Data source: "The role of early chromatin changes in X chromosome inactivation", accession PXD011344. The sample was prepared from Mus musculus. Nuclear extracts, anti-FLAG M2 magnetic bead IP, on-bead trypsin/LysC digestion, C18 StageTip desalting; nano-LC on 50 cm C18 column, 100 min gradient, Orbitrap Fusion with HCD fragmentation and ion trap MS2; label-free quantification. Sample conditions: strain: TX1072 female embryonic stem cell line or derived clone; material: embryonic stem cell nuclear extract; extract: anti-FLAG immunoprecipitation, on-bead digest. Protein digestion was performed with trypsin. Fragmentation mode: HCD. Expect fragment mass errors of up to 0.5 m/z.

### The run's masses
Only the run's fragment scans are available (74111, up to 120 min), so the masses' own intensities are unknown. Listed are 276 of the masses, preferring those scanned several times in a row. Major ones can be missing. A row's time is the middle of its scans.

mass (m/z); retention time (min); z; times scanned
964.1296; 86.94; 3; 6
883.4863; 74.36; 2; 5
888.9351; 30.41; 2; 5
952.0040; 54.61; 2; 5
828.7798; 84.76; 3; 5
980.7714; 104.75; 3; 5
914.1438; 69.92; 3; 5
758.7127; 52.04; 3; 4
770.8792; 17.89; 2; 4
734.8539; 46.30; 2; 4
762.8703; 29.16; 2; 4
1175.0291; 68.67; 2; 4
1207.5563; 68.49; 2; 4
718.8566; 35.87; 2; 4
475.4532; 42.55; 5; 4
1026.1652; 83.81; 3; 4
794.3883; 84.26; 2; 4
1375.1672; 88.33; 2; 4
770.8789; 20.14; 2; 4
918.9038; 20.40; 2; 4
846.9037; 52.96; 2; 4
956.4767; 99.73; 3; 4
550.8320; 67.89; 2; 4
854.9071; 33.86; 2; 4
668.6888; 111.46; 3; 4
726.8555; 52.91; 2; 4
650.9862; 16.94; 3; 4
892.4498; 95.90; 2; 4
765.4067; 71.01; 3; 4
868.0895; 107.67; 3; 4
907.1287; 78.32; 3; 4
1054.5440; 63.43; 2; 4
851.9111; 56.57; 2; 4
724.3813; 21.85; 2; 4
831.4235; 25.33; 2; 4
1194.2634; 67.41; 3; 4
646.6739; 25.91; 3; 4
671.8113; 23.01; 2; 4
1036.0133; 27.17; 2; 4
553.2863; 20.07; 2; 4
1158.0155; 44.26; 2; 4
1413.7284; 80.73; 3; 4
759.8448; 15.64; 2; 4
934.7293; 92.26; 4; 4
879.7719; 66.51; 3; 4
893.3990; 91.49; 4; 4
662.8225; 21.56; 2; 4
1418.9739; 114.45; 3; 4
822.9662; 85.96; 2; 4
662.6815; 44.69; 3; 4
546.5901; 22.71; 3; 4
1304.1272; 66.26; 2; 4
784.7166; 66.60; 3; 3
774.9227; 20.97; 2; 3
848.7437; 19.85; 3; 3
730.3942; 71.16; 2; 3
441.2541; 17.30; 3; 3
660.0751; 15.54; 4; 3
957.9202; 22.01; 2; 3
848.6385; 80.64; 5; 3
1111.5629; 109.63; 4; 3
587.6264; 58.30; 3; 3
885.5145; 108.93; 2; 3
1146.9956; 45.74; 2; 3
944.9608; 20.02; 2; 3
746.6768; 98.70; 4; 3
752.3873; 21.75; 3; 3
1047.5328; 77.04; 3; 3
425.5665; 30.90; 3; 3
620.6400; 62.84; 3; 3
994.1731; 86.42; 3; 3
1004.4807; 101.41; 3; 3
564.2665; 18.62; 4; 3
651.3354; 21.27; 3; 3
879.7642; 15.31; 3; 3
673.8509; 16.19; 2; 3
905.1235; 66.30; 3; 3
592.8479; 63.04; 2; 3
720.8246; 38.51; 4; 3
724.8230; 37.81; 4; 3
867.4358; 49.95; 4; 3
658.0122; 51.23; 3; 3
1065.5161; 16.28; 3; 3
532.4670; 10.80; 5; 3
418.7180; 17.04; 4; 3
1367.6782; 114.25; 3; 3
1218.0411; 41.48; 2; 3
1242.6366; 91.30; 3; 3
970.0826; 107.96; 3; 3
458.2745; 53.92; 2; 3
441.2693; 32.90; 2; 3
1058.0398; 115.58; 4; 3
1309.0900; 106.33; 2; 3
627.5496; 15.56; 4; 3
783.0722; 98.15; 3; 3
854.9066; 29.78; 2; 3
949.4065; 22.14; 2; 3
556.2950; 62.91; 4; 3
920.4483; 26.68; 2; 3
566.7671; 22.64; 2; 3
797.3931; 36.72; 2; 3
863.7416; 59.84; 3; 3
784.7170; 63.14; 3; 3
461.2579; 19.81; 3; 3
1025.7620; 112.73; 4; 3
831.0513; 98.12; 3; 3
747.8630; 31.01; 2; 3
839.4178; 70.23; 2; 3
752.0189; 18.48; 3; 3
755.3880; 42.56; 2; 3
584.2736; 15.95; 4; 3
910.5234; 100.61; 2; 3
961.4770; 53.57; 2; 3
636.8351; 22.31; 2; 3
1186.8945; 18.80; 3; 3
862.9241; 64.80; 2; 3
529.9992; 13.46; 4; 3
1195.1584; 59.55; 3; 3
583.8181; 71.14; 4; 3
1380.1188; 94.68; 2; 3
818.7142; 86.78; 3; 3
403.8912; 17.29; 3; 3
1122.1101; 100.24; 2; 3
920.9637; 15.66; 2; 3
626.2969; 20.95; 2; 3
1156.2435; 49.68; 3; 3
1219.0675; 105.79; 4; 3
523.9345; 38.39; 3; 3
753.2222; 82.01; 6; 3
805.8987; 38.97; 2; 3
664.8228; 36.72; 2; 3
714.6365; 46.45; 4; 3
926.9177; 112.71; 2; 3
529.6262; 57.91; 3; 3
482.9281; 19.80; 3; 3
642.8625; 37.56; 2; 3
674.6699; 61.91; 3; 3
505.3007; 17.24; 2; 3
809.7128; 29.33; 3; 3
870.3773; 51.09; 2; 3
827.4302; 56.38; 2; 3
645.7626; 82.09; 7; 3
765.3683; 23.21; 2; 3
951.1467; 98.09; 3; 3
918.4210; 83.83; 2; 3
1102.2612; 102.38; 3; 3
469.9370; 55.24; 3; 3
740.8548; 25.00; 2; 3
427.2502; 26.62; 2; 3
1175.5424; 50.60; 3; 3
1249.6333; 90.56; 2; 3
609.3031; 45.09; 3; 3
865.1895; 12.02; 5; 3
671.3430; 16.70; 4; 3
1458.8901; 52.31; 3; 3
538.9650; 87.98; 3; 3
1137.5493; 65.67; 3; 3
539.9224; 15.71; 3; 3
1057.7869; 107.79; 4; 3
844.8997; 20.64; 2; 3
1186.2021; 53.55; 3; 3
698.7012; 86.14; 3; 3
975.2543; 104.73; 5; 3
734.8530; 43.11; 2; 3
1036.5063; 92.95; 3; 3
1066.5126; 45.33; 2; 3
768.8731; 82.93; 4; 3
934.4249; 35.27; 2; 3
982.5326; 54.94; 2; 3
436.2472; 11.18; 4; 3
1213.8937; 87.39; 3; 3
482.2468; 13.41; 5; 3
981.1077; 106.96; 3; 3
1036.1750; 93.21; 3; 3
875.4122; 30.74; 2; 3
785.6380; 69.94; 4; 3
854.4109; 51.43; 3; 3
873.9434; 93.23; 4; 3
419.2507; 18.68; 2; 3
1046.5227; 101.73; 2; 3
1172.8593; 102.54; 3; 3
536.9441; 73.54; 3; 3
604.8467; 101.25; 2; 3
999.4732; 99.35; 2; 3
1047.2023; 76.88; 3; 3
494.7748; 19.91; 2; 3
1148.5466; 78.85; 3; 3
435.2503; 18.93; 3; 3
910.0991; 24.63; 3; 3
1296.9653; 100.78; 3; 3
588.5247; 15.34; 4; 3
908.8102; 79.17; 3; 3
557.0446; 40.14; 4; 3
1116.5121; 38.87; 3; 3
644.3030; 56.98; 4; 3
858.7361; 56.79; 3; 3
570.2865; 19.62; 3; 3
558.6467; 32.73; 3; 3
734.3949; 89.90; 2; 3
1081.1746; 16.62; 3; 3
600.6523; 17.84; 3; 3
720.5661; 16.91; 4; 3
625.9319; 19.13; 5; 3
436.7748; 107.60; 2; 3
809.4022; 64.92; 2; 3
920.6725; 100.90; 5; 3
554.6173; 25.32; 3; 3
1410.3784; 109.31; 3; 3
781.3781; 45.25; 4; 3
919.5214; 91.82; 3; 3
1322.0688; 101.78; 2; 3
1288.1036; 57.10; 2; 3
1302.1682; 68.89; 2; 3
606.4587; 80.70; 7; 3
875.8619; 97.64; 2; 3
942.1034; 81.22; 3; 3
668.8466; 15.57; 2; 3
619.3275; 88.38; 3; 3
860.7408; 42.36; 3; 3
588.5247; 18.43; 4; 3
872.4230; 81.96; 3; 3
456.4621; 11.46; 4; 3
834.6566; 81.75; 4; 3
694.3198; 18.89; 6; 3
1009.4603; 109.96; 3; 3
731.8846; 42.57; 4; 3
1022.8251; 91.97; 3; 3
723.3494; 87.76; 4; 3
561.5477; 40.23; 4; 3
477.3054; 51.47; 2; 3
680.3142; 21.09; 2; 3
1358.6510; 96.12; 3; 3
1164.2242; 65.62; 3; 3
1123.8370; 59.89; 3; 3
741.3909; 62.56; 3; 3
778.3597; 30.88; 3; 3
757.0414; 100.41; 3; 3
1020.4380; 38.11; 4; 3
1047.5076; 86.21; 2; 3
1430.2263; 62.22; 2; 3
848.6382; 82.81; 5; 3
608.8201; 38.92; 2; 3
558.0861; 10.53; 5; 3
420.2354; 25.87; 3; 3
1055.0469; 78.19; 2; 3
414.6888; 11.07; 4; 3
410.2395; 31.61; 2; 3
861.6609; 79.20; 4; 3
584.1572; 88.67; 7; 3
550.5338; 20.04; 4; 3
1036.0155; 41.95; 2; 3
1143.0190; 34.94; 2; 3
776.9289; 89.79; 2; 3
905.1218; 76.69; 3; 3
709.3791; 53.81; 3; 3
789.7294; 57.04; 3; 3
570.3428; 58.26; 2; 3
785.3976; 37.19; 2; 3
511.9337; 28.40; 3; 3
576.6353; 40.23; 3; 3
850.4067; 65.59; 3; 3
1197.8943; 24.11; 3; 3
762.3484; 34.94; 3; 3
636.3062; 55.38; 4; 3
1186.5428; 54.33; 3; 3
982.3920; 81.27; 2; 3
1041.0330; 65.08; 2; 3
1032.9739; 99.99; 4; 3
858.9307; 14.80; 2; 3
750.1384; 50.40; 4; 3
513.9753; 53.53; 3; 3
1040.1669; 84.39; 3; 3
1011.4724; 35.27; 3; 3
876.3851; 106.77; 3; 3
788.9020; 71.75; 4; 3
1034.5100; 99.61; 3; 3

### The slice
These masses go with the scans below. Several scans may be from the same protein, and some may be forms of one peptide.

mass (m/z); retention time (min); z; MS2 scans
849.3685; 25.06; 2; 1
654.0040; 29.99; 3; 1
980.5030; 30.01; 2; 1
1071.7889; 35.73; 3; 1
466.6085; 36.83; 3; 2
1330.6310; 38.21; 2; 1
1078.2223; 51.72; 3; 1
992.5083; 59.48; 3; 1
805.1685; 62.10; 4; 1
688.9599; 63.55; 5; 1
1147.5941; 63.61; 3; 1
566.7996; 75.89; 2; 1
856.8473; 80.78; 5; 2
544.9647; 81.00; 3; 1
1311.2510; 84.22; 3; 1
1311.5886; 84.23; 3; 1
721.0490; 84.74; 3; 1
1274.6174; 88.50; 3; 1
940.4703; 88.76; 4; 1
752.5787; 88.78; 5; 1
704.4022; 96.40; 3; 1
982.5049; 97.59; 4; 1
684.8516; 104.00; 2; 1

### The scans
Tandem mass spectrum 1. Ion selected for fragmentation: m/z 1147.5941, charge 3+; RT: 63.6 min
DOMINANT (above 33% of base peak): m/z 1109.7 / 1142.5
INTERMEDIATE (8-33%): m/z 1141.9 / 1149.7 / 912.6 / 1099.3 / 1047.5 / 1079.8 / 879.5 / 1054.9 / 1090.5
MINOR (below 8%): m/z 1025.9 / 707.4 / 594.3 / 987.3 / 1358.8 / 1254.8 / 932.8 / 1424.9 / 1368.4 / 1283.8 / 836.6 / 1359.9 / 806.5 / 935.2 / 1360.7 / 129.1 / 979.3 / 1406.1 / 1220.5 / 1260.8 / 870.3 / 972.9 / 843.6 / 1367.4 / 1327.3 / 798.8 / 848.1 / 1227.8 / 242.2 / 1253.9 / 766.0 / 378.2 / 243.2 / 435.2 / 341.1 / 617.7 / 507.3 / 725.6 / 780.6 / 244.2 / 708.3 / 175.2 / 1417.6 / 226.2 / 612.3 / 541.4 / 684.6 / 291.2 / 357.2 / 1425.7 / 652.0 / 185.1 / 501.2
Assignment: DYRPVHYFRPVVAATAENAHVLQVLSESSGK, 90%
From: G patch domain-containing protein 1 (Gpatch1, Q9DBM1)
Marked peaks:
y1-H2O	129.1
y3	291.2
y4	378.2
b3	435.2
y5	507.3
y6	594.3
y7	707.4
y7 M+1	708.3
y8	806.5
b23^3+	879.5
b17^2+	987.3
y10	1047.5
b19^2+	1079.8
b30^3+	1099.3
y30^3+	1109.7
parent-H2O^3+	1141.9
y12	1283.8

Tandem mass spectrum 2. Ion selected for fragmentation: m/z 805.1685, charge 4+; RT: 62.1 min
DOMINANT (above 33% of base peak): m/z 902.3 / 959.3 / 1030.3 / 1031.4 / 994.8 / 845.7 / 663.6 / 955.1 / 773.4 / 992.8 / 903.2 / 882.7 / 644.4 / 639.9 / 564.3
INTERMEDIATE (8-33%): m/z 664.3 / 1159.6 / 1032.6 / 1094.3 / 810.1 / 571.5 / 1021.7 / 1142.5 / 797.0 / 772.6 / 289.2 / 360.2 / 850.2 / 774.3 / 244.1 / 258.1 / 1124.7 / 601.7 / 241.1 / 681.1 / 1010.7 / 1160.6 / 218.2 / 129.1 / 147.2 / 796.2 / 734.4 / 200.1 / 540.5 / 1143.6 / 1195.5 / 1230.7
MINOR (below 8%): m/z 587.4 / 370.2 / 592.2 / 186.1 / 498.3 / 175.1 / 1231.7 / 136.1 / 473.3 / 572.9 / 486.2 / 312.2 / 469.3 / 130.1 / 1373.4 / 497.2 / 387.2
Assignment: VHRLEVEKQQLEEALNAAQEEEGNLAAAK, 99%
From: Cingulin (Cgn, P59242)
Marked peaks:
y1-H2O	129.1
y1	147.2
y2-H2O	200.1
y2	218.2
y3	289.2
y4	360.2
y8^2+	387.2
y5	473.3
b14^3+	564.3
y6	587.4
b15^3+	601.7
b16^3+	639.9
y7	644.4
b17^3+	663.6
b11^2+	681.1
b6	734.4
y8	773.4
y8 M+1	774.3
b13^2+	810.1
b14^2+	845.7
b15^2+	902.3
b16^2+	959.3
b17^2+ or y27^3+	994.8
b18^2+	1030.3
b19^2+	1094.3
y11-NH3	1142.5
y11-NH3 M+1	1143.6
y11	1159.6
y11 M+1	1160.6
y12 or b10-NH3	1230.7
b24^2+	1373.4

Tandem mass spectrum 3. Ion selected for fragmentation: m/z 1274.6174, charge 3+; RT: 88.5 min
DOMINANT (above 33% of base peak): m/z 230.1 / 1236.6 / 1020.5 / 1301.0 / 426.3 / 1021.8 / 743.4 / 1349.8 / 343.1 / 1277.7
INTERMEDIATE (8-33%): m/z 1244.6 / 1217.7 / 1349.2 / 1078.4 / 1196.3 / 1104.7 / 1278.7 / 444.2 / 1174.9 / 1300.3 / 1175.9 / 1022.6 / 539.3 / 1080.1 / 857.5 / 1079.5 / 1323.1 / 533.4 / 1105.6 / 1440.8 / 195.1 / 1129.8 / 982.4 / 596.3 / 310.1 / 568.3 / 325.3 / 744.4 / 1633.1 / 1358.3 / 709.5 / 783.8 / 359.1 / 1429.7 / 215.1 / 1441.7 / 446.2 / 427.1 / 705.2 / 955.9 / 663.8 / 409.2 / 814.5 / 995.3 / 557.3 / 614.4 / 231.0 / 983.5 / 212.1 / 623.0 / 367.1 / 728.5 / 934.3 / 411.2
Assignment: TQLTIGLSEYENPVHSPYTSYYGSIYNPLSSPSR as its M+1 isotope, 90%
From: FERM domain-containing protein 4B (Frmd4b, Q920B0)
Marked peaks:
b2-H2O	212.1
b2	230.1
b3-H2O	325.3
b3	343.1
y3	359.1
b4-H2O	426.3
b4-H2O M+1	427.1
b4	444.2
y4	446.2
y5	533.4
b5-H2O	539.3
b5	557.3
b6-H2O	596.3
b6	614.4
b7-H2O	709.5
y7	743.4
y7 M+1	744.4
b8	814.5
y8	857.5
b17^2+	934.3
y9	1020.5
b11-H2O	1217.7
y22^2+	1236.6
y12	1277.7
y12 M+1	1278.7
b23^2+	1301.0
y24-H2O^2+	1349.2
b12	1349.8
y24^2+	1358.3
b13-NH3	1429.7
y13	1440.8
y13 M+1	1441.7
y29^2+	1633.1

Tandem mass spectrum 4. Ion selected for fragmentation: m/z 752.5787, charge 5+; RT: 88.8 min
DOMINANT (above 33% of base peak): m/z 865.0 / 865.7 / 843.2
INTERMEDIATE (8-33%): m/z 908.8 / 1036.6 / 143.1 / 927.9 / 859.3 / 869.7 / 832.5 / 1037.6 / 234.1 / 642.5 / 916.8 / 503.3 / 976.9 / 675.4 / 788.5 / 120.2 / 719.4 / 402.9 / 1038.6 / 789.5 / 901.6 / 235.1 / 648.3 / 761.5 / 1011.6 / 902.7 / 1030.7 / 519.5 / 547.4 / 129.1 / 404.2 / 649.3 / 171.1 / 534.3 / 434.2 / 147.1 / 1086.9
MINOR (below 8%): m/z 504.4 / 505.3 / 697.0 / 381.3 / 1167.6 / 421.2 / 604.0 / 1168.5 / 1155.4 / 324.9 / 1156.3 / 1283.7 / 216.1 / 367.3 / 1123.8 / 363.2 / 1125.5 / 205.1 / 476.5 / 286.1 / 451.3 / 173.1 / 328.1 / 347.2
Assignment: GLDPHQALFGMPGEHLNLFGGASEGTSHLLGDVGLSK, 99%
From: G patch domain-containing protein 1 (Gpatch1, Q9DBM1)
Marked peaks:
imm(F)	120.2
y1-H2O	129.1
a2	143.1
y1	147.1
b2	171.1
y2-H2O	216.1
y2	234.1
b3	286.1
b6^2+	324.9
y3	347.2
y4	404.2
y9^2+	451.3
y5	503.3
y5 M+1	504.4
y13^2+	642.5
b6	648.3
y7	675.4
b7	719.4
y8	788.5
b8	832.5
y18^2+	843.2
y26^3+	865.0
y9	901.6
y27^3+	908.8
y19^2+	916.8
y28^3+	927.9
y29^3+	976.9
b10	1036.6
b10 M+1	1037.6
y22^2+	1086.9
y11	1125.5
y23^2+	1155.4
b11	1167.6
y13	1283.7

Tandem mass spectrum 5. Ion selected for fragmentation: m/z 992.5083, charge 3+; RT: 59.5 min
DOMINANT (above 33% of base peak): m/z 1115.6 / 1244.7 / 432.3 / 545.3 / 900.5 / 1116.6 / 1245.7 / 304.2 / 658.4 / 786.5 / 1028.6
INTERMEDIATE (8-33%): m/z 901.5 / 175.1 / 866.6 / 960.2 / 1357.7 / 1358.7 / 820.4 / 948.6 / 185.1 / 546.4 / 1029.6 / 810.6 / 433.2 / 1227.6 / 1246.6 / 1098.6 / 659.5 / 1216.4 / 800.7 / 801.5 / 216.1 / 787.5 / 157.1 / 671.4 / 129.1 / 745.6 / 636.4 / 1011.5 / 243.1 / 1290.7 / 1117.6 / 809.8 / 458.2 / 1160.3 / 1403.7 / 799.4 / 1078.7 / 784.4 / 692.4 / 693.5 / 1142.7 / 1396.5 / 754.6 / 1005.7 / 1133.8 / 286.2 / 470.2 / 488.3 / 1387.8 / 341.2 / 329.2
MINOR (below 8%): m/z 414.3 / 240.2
Assignment: LASSEGFQKPSASLSQLESQNQLLQER, 99%
From: Cingulin (Cgn, P59242)
Marked peaks:
a2 or y1-H2O	157.1
y1	175.1
b2	185.1
y2-H2O	286.2
y2	304.2
b4-H2O	341.2
y3-H2O	414.3
y3	432.3
y3 M+1	433.2
b5-H2O	470.2
b5	488.3
y4 or b6	545.3
y5	658.4
y5 M+1	659.5
b7	692.4
y6	786.5
y6 M+1	787.5
b8	820.4
b17^2+	866.6
y7	900.5
y7 M+1	901.5
b9	948.6
y18-H2O^2+	1005.7
y8-NH3	1011.5
y8	1028.6
y8 M+1	1029.6
y19^2+	1078.7
y9-NH3	1098.6
y9	1115.6
y9 M+1	1116.6
y20-H2O^2+	1133.8
y20^2+	1142.7
y21^2+ or b23^2+	1216.4
y10-NH3	1227.6
y10	1244.7
y10 M+1	1245.7
b13	1290.7
y11	1357.7
y11 M+1	1358.7
y25^2+	1396.5
b14	1403.7

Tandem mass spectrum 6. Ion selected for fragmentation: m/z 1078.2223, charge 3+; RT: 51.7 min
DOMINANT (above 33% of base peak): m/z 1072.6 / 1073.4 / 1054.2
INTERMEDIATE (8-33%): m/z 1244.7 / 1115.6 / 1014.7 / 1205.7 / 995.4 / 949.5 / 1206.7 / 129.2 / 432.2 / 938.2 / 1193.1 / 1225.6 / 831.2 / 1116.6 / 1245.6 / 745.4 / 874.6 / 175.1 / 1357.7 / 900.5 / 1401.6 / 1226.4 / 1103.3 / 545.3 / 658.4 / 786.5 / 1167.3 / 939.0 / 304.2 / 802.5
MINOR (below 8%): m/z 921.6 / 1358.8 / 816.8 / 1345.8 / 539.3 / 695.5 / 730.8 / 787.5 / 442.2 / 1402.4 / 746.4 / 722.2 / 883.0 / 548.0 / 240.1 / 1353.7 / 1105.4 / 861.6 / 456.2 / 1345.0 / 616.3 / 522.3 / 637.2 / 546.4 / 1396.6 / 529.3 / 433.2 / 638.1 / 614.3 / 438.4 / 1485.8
Relative to scan 5, this peptide measures about 257.14 Da heavier. Shared peaks include that scan's y2, y3, y5, y6, y7, y9, y10 and y11. Shifted by that mass, divided by the ion's charge: scan 5's b2 to 442.2 (b4 here), b5 to 745.4 (b7 here), b7 to 949.5 (b9 here), b9 to 1205.7 (b11 here), b17^2+ to 995.4 (b19^2+ here).
Assignment: TRLASSEGFQKPSASLSQLESQNQLLQER, 99%
From: Cingulin (Cgn, P59242)
Marked peaks:
y1	175.1
b2-H2O	240.1
y2	304.2
y3	432.2
y3 M+1	433.2
b4	442.2
b5	529.3
b10^2+	539.3
y4	545.3
y4 M+1	546.4
b6	616.3
y5	658.4
b13^2+	695.5
b14^2+	730.8
b7	745.4
b7 M+1	746.4
y6	786.5
y6 M+1	787.5
b8	802.5
b16^2+	831.2
b17^2+	874.6
y7	900.5
a9	921.6
b9	949.5
b19^2+	995.4
y18^2+	1014.7
parent-H2O^3+	1072.6
b21^2+	1103.3
y9	1115.6
y9 M+1	1116.6
b22^2+	1167.3
b11	1205.7
b11 M+1	1206.7
y10	1244.7
y10 M+1	1245.6
y11	1357.7
y11 M+1	1358.8
b26^2+	1401.6
y12	1485.8

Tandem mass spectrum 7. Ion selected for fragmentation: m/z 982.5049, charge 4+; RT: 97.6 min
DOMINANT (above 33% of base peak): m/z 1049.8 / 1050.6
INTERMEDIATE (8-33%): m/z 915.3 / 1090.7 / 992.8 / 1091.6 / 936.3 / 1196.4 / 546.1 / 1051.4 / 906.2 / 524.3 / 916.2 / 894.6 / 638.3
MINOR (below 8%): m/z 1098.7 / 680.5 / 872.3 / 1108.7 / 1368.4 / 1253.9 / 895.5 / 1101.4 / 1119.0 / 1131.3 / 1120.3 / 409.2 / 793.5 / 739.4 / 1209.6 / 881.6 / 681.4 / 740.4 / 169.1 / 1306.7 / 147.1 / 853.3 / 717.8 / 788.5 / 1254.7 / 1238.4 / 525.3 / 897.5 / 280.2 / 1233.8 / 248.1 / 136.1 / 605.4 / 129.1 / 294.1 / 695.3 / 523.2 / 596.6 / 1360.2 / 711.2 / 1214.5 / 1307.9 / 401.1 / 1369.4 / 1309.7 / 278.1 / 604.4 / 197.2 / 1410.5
Assignment: REDYFGITNLVEHPAQLNPPVDNDTPVTLGVYLTK as its M+1 isotope, 75%
From: U4/U6 small nuclear ribonucleoprotein Prp3 (Prpf3, Q922U1), if the peptide is right
Marked peaks:
imm(Y)	136.1
y1	147.1
y2	248.1
b3	401.1
y4	524.3
y4 M+1	525.3
y10^2+ or b4-H2O	546.1
y6	680.5
y6 M+1	681.4
b5	711.2
y7	793.5
b7	881.6
y8	894.6
y8 M+1	895.5
y17-H2O^2+	906.2
y17^2+	915.3
b16^2+	936.3
b17^2+	992.8
b18^2+	1049.8
y10	1090.7
y10 M+1	1091.6
b21^2+	1196.4
b10	1209.6
b22^2+	1253.9
y12	1306.7
y12 M+1	1307.9
y24^2+	1309.7
b24^2+	1368.4

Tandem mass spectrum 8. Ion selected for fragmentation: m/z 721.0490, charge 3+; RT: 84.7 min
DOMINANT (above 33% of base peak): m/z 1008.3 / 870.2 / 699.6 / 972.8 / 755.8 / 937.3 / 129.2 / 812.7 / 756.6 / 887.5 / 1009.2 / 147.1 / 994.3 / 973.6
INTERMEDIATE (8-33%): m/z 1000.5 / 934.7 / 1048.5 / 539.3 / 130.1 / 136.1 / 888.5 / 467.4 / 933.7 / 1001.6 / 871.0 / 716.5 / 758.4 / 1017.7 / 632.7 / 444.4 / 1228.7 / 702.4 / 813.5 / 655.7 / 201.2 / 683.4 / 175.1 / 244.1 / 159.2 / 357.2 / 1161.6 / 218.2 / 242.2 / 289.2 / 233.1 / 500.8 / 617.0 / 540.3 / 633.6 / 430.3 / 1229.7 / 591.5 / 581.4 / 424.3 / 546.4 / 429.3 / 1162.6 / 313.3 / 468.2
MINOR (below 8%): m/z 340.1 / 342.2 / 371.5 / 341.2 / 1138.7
Assignment: YLRIPDEIIDMVREEAAK, 99%
From: U6 snRNA-associated Sm-like protein LSm4 (Lsm4, Q9QXA5)
Marked peaks:
y1-H2O	129.2
imm(Y)	136.1
y1	147.1
y2-NH3	201.2
y2	218.2
y3	289.2
b7^2+	444.4
y8^2+	467.4
b8^2+	500.8
b13^3+ or y14^3+	539.3
b4	546.4
y10^2+	581.4
y12^2+	702.4
b6	758.4
b7	887.5
b7 M+1	888.5
b15^2+	937.3
b16^2+	972.8
b8	1000.5
b8 M+1	1001.6
b17^2+	1008.3
y9	1048.5
y10	1161.6
y10 M+1	1162.6
b10	1228.7
b10 M+1	1229.7

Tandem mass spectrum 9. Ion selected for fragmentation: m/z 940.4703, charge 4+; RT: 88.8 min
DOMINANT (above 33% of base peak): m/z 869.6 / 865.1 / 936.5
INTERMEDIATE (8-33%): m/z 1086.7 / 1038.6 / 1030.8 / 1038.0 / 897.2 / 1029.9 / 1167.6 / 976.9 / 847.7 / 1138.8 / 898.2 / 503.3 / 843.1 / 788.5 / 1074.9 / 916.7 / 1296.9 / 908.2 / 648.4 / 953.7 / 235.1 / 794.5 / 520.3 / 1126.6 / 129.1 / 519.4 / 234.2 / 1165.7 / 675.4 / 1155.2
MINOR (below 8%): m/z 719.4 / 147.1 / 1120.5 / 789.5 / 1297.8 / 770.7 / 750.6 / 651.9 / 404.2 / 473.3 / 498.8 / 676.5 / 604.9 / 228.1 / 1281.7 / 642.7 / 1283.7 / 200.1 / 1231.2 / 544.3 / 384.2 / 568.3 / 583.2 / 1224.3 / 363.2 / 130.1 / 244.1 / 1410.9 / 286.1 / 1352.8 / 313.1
The same neutral mass as scan 4, in a different charge state and at about the same time. The peaks in common include that scan's y7, y8, y13, y18^2+, y19^2+, y23^2+, y26^3+ and y29^3+.
Assignment: GLDPHQALFGMPGEHLNLFGGASEGTSHLLGDVGLSK, 99%
From: G patch domain-containing protein 1 (Gpatch1, Q9DBM1)
Marked peaks:
y1-H2O	129.1
y1	147.1
y2	234.2
b3	286.1
y4	404.2
y5	503.3
b5	520.3
b6	648.4
y7	675.4
b7	719.4
y15^2+	750.6
y8	788.5
y8 M+1	789.5
b15^2+	794.5
y18^2+	843.1
y26^3+	865.1
y19^2+	916.7
b28^3+	953.7
y29^3+	976.9
y21^2+	1029.9
b19^2+ or y31^3+	1038.0
y10	1038.6
y33^3+	1126.6
y23^2+	1155.2
b11	1167.6
y13	1283.7
y26^2+	1296.9

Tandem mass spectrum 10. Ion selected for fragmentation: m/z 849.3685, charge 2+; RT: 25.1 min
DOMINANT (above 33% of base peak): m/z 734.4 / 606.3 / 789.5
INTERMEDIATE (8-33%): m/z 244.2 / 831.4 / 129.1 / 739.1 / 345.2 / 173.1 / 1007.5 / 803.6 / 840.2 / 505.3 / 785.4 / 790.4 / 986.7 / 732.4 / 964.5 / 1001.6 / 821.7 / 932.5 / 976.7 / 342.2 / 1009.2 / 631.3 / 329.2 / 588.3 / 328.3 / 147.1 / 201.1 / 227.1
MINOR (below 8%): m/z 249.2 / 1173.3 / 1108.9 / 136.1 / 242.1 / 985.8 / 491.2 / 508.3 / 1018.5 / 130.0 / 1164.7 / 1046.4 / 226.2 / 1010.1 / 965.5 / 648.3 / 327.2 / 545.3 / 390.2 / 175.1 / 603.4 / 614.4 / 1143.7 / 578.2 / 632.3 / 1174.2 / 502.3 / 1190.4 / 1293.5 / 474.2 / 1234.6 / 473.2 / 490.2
Assignment: SREEEW[+31.9898]DPEYTPK, 90%
From: Thyroid hormone receptor-associated protein 3 (Thrap3, Q569Z6)
Marked peaks:
y1-H2O	129.1
imm(Y)	136.1
y1	147.1
b2-NH3 or y2-NH3	227.1
y2 or b2	244.2
y3-H2O	327.2
y3 or a3	345.2
a4	474.2
y4-H2O	490.2
y4-NH3	491.2
b4	502.3
y4	508.3
a5	603.4
b5-NH3	614.4
b5	631.3
b5 M+1	632.3
y6	734.4
y7-H2O or b6-H2O	831.4
parent-H2O^2+	840.2
b7	964.5
b7 M+1	965.5
b9	1190.4

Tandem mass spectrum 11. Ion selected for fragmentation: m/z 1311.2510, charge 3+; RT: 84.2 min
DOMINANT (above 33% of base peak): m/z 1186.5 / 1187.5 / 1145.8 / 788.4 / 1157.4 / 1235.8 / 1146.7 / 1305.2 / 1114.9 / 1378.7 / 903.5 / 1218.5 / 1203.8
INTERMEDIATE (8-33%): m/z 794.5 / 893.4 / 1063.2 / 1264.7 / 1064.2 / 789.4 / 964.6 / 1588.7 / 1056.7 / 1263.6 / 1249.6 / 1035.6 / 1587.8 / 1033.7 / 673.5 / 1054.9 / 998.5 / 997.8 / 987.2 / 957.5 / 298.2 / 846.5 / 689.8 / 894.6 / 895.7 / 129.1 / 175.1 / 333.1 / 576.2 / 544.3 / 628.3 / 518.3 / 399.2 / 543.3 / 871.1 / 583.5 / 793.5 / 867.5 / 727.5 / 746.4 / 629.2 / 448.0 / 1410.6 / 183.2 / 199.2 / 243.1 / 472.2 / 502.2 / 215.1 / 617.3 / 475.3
Assignment: HLATGHYLAAEVDPDFEEECLEFQPSVDPDQDASR as its M+1 isotope, 85%
From: Inositol 1,4,5-trisphosphate-gated calcium channel ITPR1 (Itpr1, P11881)
Marked peaks:
y1	175.1
y3	333.1
b10^2+	518.3
y5	576.2
b6	617.3
b13^2+	689.8
y7	788.4
y7 M+1	789.4
b8	893.4
b8 M+1	894.6
y8	903.5
b9	964.6
b18^2+	998.5
b10	1035.6
b19^2+	1063.2
b20^2+	1114.9
y11	1186.5
y11 M+1	1187.5
y32^3+	1203.8
b22^2+	1235.8
b12	1263.6
parent-H2O^3+	1305.2
b13	1378.7

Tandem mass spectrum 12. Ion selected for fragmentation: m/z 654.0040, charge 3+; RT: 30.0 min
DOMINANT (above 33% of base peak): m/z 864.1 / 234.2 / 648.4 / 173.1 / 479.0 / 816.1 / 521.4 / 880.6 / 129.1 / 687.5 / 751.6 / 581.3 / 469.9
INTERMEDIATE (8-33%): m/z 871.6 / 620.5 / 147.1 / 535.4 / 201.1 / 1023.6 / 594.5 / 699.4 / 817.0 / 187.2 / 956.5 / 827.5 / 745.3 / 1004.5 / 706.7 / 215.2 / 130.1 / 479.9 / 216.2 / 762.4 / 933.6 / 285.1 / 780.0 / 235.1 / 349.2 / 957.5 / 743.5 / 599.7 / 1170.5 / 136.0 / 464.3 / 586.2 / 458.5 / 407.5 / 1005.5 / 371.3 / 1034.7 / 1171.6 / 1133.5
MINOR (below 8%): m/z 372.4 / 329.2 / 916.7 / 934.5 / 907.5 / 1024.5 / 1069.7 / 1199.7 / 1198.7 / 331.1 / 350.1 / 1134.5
Assignment: TVDRLNKELEQIGDDSK, 99%
From: Cingulin (Cgn, P59242)
Marked peaks:
y1-H2O	129.1
y1	147.1
a2	173.1
b2	201.1
y2	234.2
y3-H2O	331.1
y3	349.2
y4	464.3
b8-H2O^2+	469.9
b8^2+	479.0
y5	521.4
b9^2+	535.4
y16^3+	620.5
parent-H2O^3+	648.4
b6	699.4
y13^2+ or y7-NH3	745.3
y7	762.4
b7	827.5
b15^2+	864.1
y15^2+	880.6
b16^2+	907.5
b8	956.5
b8 M+1	957.5
y9	1004.5
y9 M+1	1005.5
b9	1069.7
y10	1133.5
y10 M+1	1134.5
b10	1198.7

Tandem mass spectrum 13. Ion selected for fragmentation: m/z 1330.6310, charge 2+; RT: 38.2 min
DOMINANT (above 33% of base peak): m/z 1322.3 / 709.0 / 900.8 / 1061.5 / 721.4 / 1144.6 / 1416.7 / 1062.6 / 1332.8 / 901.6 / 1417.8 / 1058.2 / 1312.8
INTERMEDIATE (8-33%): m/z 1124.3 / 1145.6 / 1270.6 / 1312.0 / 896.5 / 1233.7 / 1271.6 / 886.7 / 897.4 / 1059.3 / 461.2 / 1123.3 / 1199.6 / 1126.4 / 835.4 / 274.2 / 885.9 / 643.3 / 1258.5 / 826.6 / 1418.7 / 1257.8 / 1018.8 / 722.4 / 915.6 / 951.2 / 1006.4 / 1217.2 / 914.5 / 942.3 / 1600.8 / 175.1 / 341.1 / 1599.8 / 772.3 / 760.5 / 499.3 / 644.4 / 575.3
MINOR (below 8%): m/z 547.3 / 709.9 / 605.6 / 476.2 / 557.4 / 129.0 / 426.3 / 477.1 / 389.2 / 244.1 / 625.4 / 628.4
Assignment: GGNNRGSPGALSSDSELPENPYSQVK, 90%
From: Cingulin (Cgn, P59242)
Marked peaks:
y1-H2O	129.0
y4	461.2
b5	499.3
b7-H2O	625.4
b7	643.3
b7 M+1	644.4
y6	721.4
y7	835.4
y9	1061.5
y9 M+1	1062.6
b25^2+	1257.8
b14	1270.6
b14 M+1	1271.6
b17	1599.8
b17 M+1	1600.8

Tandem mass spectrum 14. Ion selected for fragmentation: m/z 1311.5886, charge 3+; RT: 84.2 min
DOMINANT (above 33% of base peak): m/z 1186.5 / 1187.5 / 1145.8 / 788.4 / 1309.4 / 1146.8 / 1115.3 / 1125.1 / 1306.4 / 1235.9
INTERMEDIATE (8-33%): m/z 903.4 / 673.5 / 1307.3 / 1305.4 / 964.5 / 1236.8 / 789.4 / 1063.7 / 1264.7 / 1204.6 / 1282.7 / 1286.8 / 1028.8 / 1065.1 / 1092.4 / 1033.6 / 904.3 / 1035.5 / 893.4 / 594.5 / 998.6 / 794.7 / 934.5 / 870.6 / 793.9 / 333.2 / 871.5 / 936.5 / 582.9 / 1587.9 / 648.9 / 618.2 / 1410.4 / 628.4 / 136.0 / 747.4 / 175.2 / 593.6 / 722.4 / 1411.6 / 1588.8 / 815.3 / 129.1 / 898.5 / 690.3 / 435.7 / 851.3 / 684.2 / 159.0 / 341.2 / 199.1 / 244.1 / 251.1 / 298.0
Assignment: HLATGHYLAAEVDPDFEEECLEFQPSVDPDQDASR as its M+2 isotope, 90%
From: Inositol 1,4,5-trisphosphate-gated calcium channel ITPR1 (Itpr1, P11881)
Marked peaks:
imm(Y)	136.0
y1	175.2
y2-H2O	244.1
b2	251.1
y3	333.2
b11^2+	582.9
y7	788.4
y7 M+1	789.4
b8	893.4
y8	903.4
y8 M+1	904.3
a9	936.5
b9	964.5
b18^2+	998.6
b10	1035.5
y11	1186.5
y11 M+1	1187.5
b22^2+	1235.9
b23^2+	1309.4

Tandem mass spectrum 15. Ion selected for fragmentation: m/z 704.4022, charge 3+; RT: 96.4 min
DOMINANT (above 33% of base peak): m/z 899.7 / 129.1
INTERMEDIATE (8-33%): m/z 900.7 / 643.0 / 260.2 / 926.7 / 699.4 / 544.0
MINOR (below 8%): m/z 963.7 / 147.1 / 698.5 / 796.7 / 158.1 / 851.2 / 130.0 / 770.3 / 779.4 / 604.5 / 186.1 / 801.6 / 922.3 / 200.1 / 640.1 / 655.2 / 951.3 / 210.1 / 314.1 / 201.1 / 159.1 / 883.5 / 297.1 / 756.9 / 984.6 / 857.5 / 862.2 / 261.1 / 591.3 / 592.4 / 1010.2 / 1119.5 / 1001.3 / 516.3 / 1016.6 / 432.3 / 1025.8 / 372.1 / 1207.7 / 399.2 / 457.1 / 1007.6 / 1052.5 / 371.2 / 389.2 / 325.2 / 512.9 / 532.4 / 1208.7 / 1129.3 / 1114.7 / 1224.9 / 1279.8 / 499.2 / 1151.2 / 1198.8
Assignment: NAKPVSILRDLIAEAMEIK, 99%
From: Serine/threonine-protein kinase 3 (Stk3, Q9JI10)
Marked peaks:
y1-H2O	129.1
y1	147.1
b2	186.1
y2	260.2
b3-NH3	297.1
b3	314.1
y3-H2O	371.2
y3	389.2
y5	591.3
b11^2+	604.5
y17^3+	643.0
b15^2+	796.7
y14^2+	801.6
y15^2+	851.2
b16^2+	862.2
y16^2+	899.7
b17^2+	926.7
y17^2+	963.7
b11	1207.7
b11 M+1	1208.7

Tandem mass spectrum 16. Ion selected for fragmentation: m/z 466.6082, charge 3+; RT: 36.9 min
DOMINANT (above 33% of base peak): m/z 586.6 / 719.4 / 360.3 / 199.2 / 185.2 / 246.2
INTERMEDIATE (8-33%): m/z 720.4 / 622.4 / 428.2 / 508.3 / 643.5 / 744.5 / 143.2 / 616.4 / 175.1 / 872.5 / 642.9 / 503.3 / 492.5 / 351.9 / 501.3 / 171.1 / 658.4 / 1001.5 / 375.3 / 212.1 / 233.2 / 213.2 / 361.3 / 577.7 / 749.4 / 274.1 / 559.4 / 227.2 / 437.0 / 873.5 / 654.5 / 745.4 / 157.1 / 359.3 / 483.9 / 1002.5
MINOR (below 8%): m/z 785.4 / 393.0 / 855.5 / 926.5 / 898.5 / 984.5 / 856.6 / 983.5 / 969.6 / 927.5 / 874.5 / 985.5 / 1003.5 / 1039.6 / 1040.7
Assignment: ILGLEQQLKEAR, 99%
From: Cingulin (Cgn, P59242)
Marked peaks:
y1-H2O	157.1
y1	175.1
a2	199.2
b2	227.2
y2	246.2
y3	375.3
y7^2+	437.0
y8^2+	501.3
y4	503.3
b5-H2O	508.3
y10^2+	586.6
y5	616.4
y11^2+	642.9
b6	654.5
y6	744.5
y6 M+1	745.4
y7-NH3	855.5
y7-NH3 M+1	856.6
y7	872.5
y7 M+1	873.5
y8-H2O	983.5
y8-NH3	984.5
y8-NH3 M+1	985.5
y8	1001.5
y8 M+1	1002.5

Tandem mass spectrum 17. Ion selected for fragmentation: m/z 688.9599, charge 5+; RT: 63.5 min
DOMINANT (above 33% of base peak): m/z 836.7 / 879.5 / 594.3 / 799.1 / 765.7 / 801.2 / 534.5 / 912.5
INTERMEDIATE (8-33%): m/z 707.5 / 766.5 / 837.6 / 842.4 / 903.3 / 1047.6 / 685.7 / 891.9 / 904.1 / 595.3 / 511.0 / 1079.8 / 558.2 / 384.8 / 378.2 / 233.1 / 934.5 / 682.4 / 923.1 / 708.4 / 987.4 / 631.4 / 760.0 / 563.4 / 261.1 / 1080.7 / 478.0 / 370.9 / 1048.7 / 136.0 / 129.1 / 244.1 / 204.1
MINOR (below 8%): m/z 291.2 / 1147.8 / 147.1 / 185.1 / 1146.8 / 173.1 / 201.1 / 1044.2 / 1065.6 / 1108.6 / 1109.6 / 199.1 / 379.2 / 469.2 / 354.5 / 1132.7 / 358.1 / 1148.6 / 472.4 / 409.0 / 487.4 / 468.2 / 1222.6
The same neutral mass as scan 1, in a different charge state and at about the same time. Recurring here: scan 1's b17^2+, b19^2+, b23^3+, y3, y4, y6, y7 and y10.
Assignment: DYRPVHYFRPVVAATAENAHVLQVLSESSGK, 99%
From: G patch domain-containing protein 1 (Gpatch1, Q9DBM1)
Marked peaks:
y1-H2O	129.1
imm(Y)	136.0
y1	147.1
y2	204.1
b2-H2O	261.1
y3	291.2
y4	378.2
y4 M+1	379.2
b6^2+	384.8
y6	594.3
y6 M+1	595.3
b5	631.4
parent-H2O^5+	685.7
y7	707.5
y7 M+1	708.4
b12^2+	765.7
b21^3+ or y15^2+	799.1
b13^2+	801.2
b14^2+ or b22^3+	836.7
b23^3+	879.5
y25^3+	891.9
y9	934.5
b17^2+	987.4
b18^2+	1044.2
y10	1047.6
y10 M+1	1048.7
b19^2+	1079.8
y11	1146.8

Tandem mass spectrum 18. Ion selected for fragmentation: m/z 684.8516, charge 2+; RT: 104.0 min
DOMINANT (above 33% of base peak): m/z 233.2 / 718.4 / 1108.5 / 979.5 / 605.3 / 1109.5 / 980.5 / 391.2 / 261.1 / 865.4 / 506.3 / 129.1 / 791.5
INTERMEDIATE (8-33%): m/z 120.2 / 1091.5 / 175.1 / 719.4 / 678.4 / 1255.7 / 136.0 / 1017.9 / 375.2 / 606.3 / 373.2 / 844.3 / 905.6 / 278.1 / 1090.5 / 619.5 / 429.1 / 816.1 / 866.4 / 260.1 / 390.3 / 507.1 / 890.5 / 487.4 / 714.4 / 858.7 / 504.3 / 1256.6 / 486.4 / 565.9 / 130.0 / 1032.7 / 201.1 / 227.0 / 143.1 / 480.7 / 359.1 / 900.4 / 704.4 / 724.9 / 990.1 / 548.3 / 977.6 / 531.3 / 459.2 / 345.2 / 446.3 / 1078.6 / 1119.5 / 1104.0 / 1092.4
Assignment: LFENFLVDICR, 99%
From: Inositol 1,4,5-trisphosphate-gated calcium channel ITPR1 (Itpr1, P11881)
Marked peaks:
imm(F)	120.2
y1	175.1
a2	233.2
y2-H2O	260.1
b2	261.1
y2	278.1
y3-H2O	373.2
b3	390.3
y3	391.2
b4	504.3
y4	506.3
y4 M+1	507.1
y5	605.3
y5 M+1	606.3
y6	718.4
y6 M+1	719.4
y7	865.4
y7 M+1	866.4
y8	979.5
y9-H2O	1090.5
b9	1091.5
b9 M+1	1092.4
y9	1108.5
y9 M+1	1109.5
y10	1255.7
y10 M+1	1256.6

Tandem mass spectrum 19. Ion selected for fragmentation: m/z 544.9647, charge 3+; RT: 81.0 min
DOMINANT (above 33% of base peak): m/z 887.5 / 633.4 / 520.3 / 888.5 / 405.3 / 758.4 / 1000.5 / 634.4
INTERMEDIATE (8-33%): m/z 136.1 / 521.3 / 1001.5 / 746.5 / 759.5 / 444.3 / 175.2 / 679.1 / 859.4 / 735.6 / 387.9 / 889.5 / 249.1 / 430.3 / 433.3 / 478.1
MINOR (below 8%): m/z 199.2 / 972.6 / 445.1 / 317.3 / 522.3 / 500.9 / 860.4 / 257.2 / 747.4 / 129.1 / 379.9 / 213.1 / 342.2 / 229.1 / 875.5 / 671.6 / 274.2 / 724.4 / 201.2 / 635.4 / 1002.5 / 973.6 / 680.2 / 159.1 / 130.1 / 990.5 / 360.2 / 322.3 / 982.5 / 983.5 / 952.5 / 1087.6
Relative to scan 8, this peptide measures about 528.25 Da lighter. The peaks in common include that scan's b6, b7, b7^2+, b8 and b8^2+. Moved by the same mass, divided by the ion's charge: scan 8's y9 to 520.3 (y4 here), y10 to 633.4 (y5 here), y10^2+ to 317.3 (y5^2+ here).
Assignment: YLRIPDEIIDMVR, 99%
From: U6 snRNA-associated Sm-like protein LSm4 (Lsm4, Q9QXA5)
Marked peaks:
imm(Y)	136.1
y1	175.2
a2	249.1
y2-NH3	257.2
y2	274.2
y5^2+	317.3
b5^2+	322.3
b6^2+	379.9
y3	405.3
b3	433.3
b7^2+	444.3
b8^2+	500.9
y4	520.3
y4 M+1	521.3
y5	633.4
y5 M+1	634.4
b11-H2O^2+	671.6
y11^2+	679.1
y12^2+	735.6
y6	746.5
y6 M+1	747.4
b6	758.4
b6 M+1	759.5
y7	875.5
b7	887.5
b7 M+1	888.5
y8	990.5
b8	1000.5
b8 M+1	1001.5
y9	1087.6

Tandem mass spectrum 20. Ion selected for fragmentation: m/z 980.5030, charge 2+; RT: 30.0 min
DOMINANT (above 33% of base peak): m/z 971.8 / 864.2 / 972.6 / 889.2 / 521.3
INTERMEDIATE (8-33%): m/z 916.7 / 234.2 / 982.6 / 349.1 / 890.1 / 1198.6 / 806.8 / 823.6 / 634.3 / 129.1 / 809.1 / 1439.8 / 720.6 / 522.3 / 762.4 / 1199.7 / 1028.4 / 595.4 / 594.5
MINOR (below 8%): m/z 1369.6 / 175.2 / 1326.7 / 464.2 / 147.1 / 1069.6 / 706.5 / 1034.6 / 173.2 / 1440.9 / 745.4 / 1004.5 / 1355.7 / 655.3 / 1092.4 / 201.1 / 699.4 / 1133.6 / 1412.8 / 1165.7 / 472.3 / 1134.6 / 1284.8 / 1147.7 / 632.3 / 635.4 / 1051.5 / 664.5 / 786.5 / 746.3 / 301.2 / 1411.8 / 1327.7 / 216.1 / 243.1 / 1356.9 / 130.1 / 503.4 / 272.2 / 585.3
The same neutral mass as scan 12, in a different charge state and at about the same time. The peaks in common include that scan's y1, y2, y3, y4, y5, y7, y9 and y10.
Assignment: TVDRLNKELEQIGDDSK, 99%
From: Cingulin (Cgn, P59242)
Marked peaks:
y1-H2O	129.1
y1	147.1
a2	173.2
b2	201.1
y2-H2O	216.1
y2	234.2
y3	349.1
y4	464.2
b4	472.3
y5	521.3
y5 M+1	522.3
b5	585.3
y6	634.3
y6 M+1	635.4
b6	699.4
b12^2+	720.6
y7	762.4
b14^2+	806.8
b15^2+	864.2
parent-H2O^2+	971.8
y9	1004.5
b9	1069.6
y10	1133.6
b10	1198.6
b10 M+1	1199.7
b11	1326.7
b11 M+1	1327.7
a12	1411.8
b12	1439.8
b12 M+1	1440.9

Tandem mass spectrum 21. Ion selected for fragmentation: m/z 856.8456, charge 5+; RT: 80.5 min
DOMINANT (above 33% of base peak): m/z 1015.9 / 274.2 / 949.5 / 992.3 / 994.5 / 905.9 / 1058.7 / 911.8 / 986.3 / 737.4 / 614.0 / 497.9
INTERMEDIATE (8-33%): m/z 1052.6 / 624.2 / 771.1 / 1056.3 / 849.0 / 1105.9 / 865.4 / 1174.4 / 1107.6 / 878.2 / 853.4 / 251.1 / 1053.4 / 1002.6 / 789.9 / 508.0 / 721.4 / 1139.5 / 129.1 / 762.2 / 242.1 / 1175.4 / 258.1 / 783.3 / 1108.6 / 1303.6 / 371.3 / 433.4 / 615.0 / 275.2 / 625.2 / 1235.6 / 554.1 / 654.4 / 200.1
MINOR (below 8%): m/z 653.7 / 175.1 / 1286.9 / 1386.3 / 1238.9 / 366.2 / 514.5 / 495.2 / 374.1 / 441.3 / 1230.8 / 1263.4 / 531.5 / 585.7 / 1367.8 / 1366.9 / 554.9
Assignment: unidentified

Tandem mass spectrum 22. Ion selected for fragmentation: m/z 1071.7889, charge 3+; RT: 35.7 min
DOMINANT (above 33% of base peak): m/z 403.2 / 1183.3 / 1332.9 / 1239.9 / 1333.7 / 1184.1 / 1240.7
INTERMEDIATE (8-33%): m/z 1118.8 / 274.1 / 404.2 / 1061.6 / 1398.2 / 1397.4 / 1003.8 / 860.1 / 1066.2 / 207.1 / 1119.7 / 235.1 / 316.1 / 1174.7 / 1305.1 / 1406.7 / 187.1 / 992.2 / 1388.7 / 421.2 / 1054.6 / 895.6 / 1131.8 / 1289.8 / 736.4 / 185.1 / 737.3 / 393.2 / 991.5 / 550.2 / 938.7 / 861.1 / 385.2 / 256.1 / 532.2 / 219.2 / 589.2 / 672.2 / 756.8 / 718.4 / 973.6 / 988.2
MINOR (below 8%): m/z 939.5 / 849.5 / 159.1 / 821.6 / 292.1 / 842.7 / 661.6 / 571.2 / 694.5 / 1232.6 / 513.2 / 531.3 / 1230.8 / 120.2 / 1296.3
Assignment: FSGEEGEIEDDESGTENREEKDSLQPSAE, 99%
From: Thyroid hormone receptor-associated protein 3 (Thrap3, Q569Z6)
Marked peaks:
a2	207.1
y2	219.2
b2	235.1
b3-H2O	274.1
b3	292.1
y4-H2O	385.2
a4	393.2
y4	403.2
y4 M+1	404.2
b4	421.2
y5-H2O	513.2
y5	531.3
b5-H2O	532.2
b5	550.2
b6-H2O	589.2
b7-H2O	718.4
b7	736.4
b8	849.5
y16^2+	895.6
y17^2+	938.7
b18^2+	991.5
y18^2+	1003.8
y20^2+	1118.8
y21^2+	1183.3
y22-H2O^2+	1230.8
y11	1232.6
y22^2+	1239.9
y24^2+	1332.9
y12	1388.7
y25^2+ or b25-H2O^2+	1397.4

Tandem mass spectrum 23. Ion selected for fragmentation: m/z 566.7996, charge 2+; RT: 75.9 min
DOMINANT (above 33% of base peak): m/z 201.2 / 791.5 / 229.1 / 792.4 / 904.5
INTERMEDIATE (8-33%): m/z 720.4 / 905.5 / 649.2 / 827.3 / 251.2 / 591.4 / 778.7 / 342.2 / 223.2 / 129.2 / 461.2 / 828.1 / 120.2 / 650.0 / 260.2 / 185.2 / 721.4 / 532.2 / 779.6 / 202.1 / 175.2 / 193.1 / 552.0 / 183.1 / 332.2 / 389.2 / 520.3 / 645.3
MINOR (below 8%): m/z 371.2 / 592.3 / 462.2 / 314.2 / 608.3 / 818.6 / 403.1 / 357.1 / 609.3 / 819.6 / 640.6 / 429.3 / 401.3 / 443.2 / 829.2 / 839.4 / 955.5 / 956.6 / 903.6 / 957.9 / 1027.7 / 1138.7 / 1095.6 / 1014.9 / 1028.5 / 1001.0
Against scan 15, this peptide measures about 978.60 Da lighter. The peaks in common include that scan's y2, y3 and y5. Moved by the same mass: that scan's b11 to 229.1 (b2 here).
Assignment: DLIAEAMEIK, 99%
From: Serine/threonine-protein kinase 3 (Stk3, Q9JI10)
Marked peaks:
y1-H2O	129.2
a2	201.2
b2	229.1
y2	260.2
a3	314.2
b3	342.2
y3-H2O	371.2
y3	389.2
y4	520.3
y5	591.4
y5 M+1	592.3
y6	720.4
y6 M+1	721.4
y7	791.5
y7 M+1	792.4
y8	904.5

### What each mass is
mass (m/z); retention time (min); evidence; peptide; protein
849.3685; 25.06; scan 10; SREEEW[+31.9898]DPEYTPK; Thrap3
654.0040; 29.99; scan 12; TVDRLNKELEQIGDDSK; Cgn
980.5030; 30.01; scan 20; TVDRLNKELEQIGDDSK; Cgn
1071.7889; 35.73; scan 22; FSGEEGEIEDDESGTENREEKDSLQPSAE; Thrap3
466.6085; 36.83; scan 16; ILGLEQQLKEAR; Cgn
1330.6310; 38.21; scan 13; GGNNRGSPGALSSDSELPENPYSQVK; Cgn
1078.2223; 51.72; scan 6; TRLASSEGFQKPSASLSQLESQNQLLQER; Cgn
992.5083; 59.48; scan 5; LASSEGFQKPSASLSQLESQNQLLQER; Cgn
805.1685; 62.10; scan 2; VHRLEVEKQQLEEALNAAQEEEGNLAAAK; Cgn
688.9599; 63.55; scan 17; DYRPVHYFRPVVAATAENAHVLQVLSESSGK; Gpatch1
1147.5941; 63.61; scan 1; DYRPVHYFRPVVAATAENAHVLQVLSESSGK; Gpatch1
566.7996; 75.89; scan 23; DLIAEAMEIK; Stk3
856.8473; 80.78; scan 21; unlabelled; -
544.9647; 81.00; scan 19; YLRIPDEIIDMVR; Lsm4
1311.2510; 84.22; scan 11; HLATGHYLAAEVDPDFEEECLEFQPSVDPDQDASR as its M+1 isotope; Itpr1
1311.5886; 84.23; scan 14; HLATGHYLAAEVDPDFEEECLEFQPSVDPDQDASR as its M+2 isotope; Itpr1
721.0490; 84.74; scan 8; YLRIPDEIIDMVREEAAK; Lsm4
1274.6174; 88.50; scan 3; TQLTIGLSEYENPVHSPYTSYYGSIYNPLSSPSR as its M+1 isotope; Frmd4b
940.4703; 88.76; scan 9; GLDPHQALFGMPGEHLNLFGGASEGTSHLLGDVGLSK; Gpatch1
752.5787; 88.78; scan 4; GLDPHQALFGMPGEHLNLFGGASEGTSHLLGDVGLSK; Gpatch1
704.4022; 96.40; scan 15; NAKPVSILRDLIAEAMEIK; Stk3
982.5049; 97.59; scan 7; REDYFGITNLVEHPAQLNPPVDNDTPVTLGVYLTK as its M+1 isotope (uncertain); Prpf3, if the peptide is right
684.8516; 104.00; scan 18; LFENFLVDICR; Itpr1

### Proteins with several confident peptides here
- Scans 1, 4, 9 and 17: 2 peptides of G patch domain-containing protein 1 (Gpatch1, Q9DBM1). These scans cover residues 240-276 and 371-401 of its 930 residues.
- Scans 2, 5, 6, 12, 13, 16 and 20: 6 peptides of Cingulin (Cgn, P59242). These scans cover residues 78-103, 727-738, 755-783, 838-854 and 1020-1048 of its 1191 residues.
- Scans 8 and 19: 2 peptides of U6 snRNA-associated Sm-like protein LSm4 (Lsm4, Q9QXA5). These scans cover residues 68-85 of its 137 residues.
- Scans 10 and 22: 2 peptides of Thyroid hormone receptor-associated protein 3 (Thrap3, Q569Z6). These scans cover residues 860-872 and 923-951 of its 951 residues.
- Scans 11, 14 and 18: 2 peptides of Inositol 1,4,5-trisphosphate-gated calcium channel ITPR1 (Itpr1, P11881). These scans cover residues 307-341 and 1449-1459 of its 2749 residues.
- Scans 15 and 23: 2 peptides of Serine/threonine-protein kinase 3 (Stk3, Q9JI10). These scans cover residues 280-298 of its 497 residues.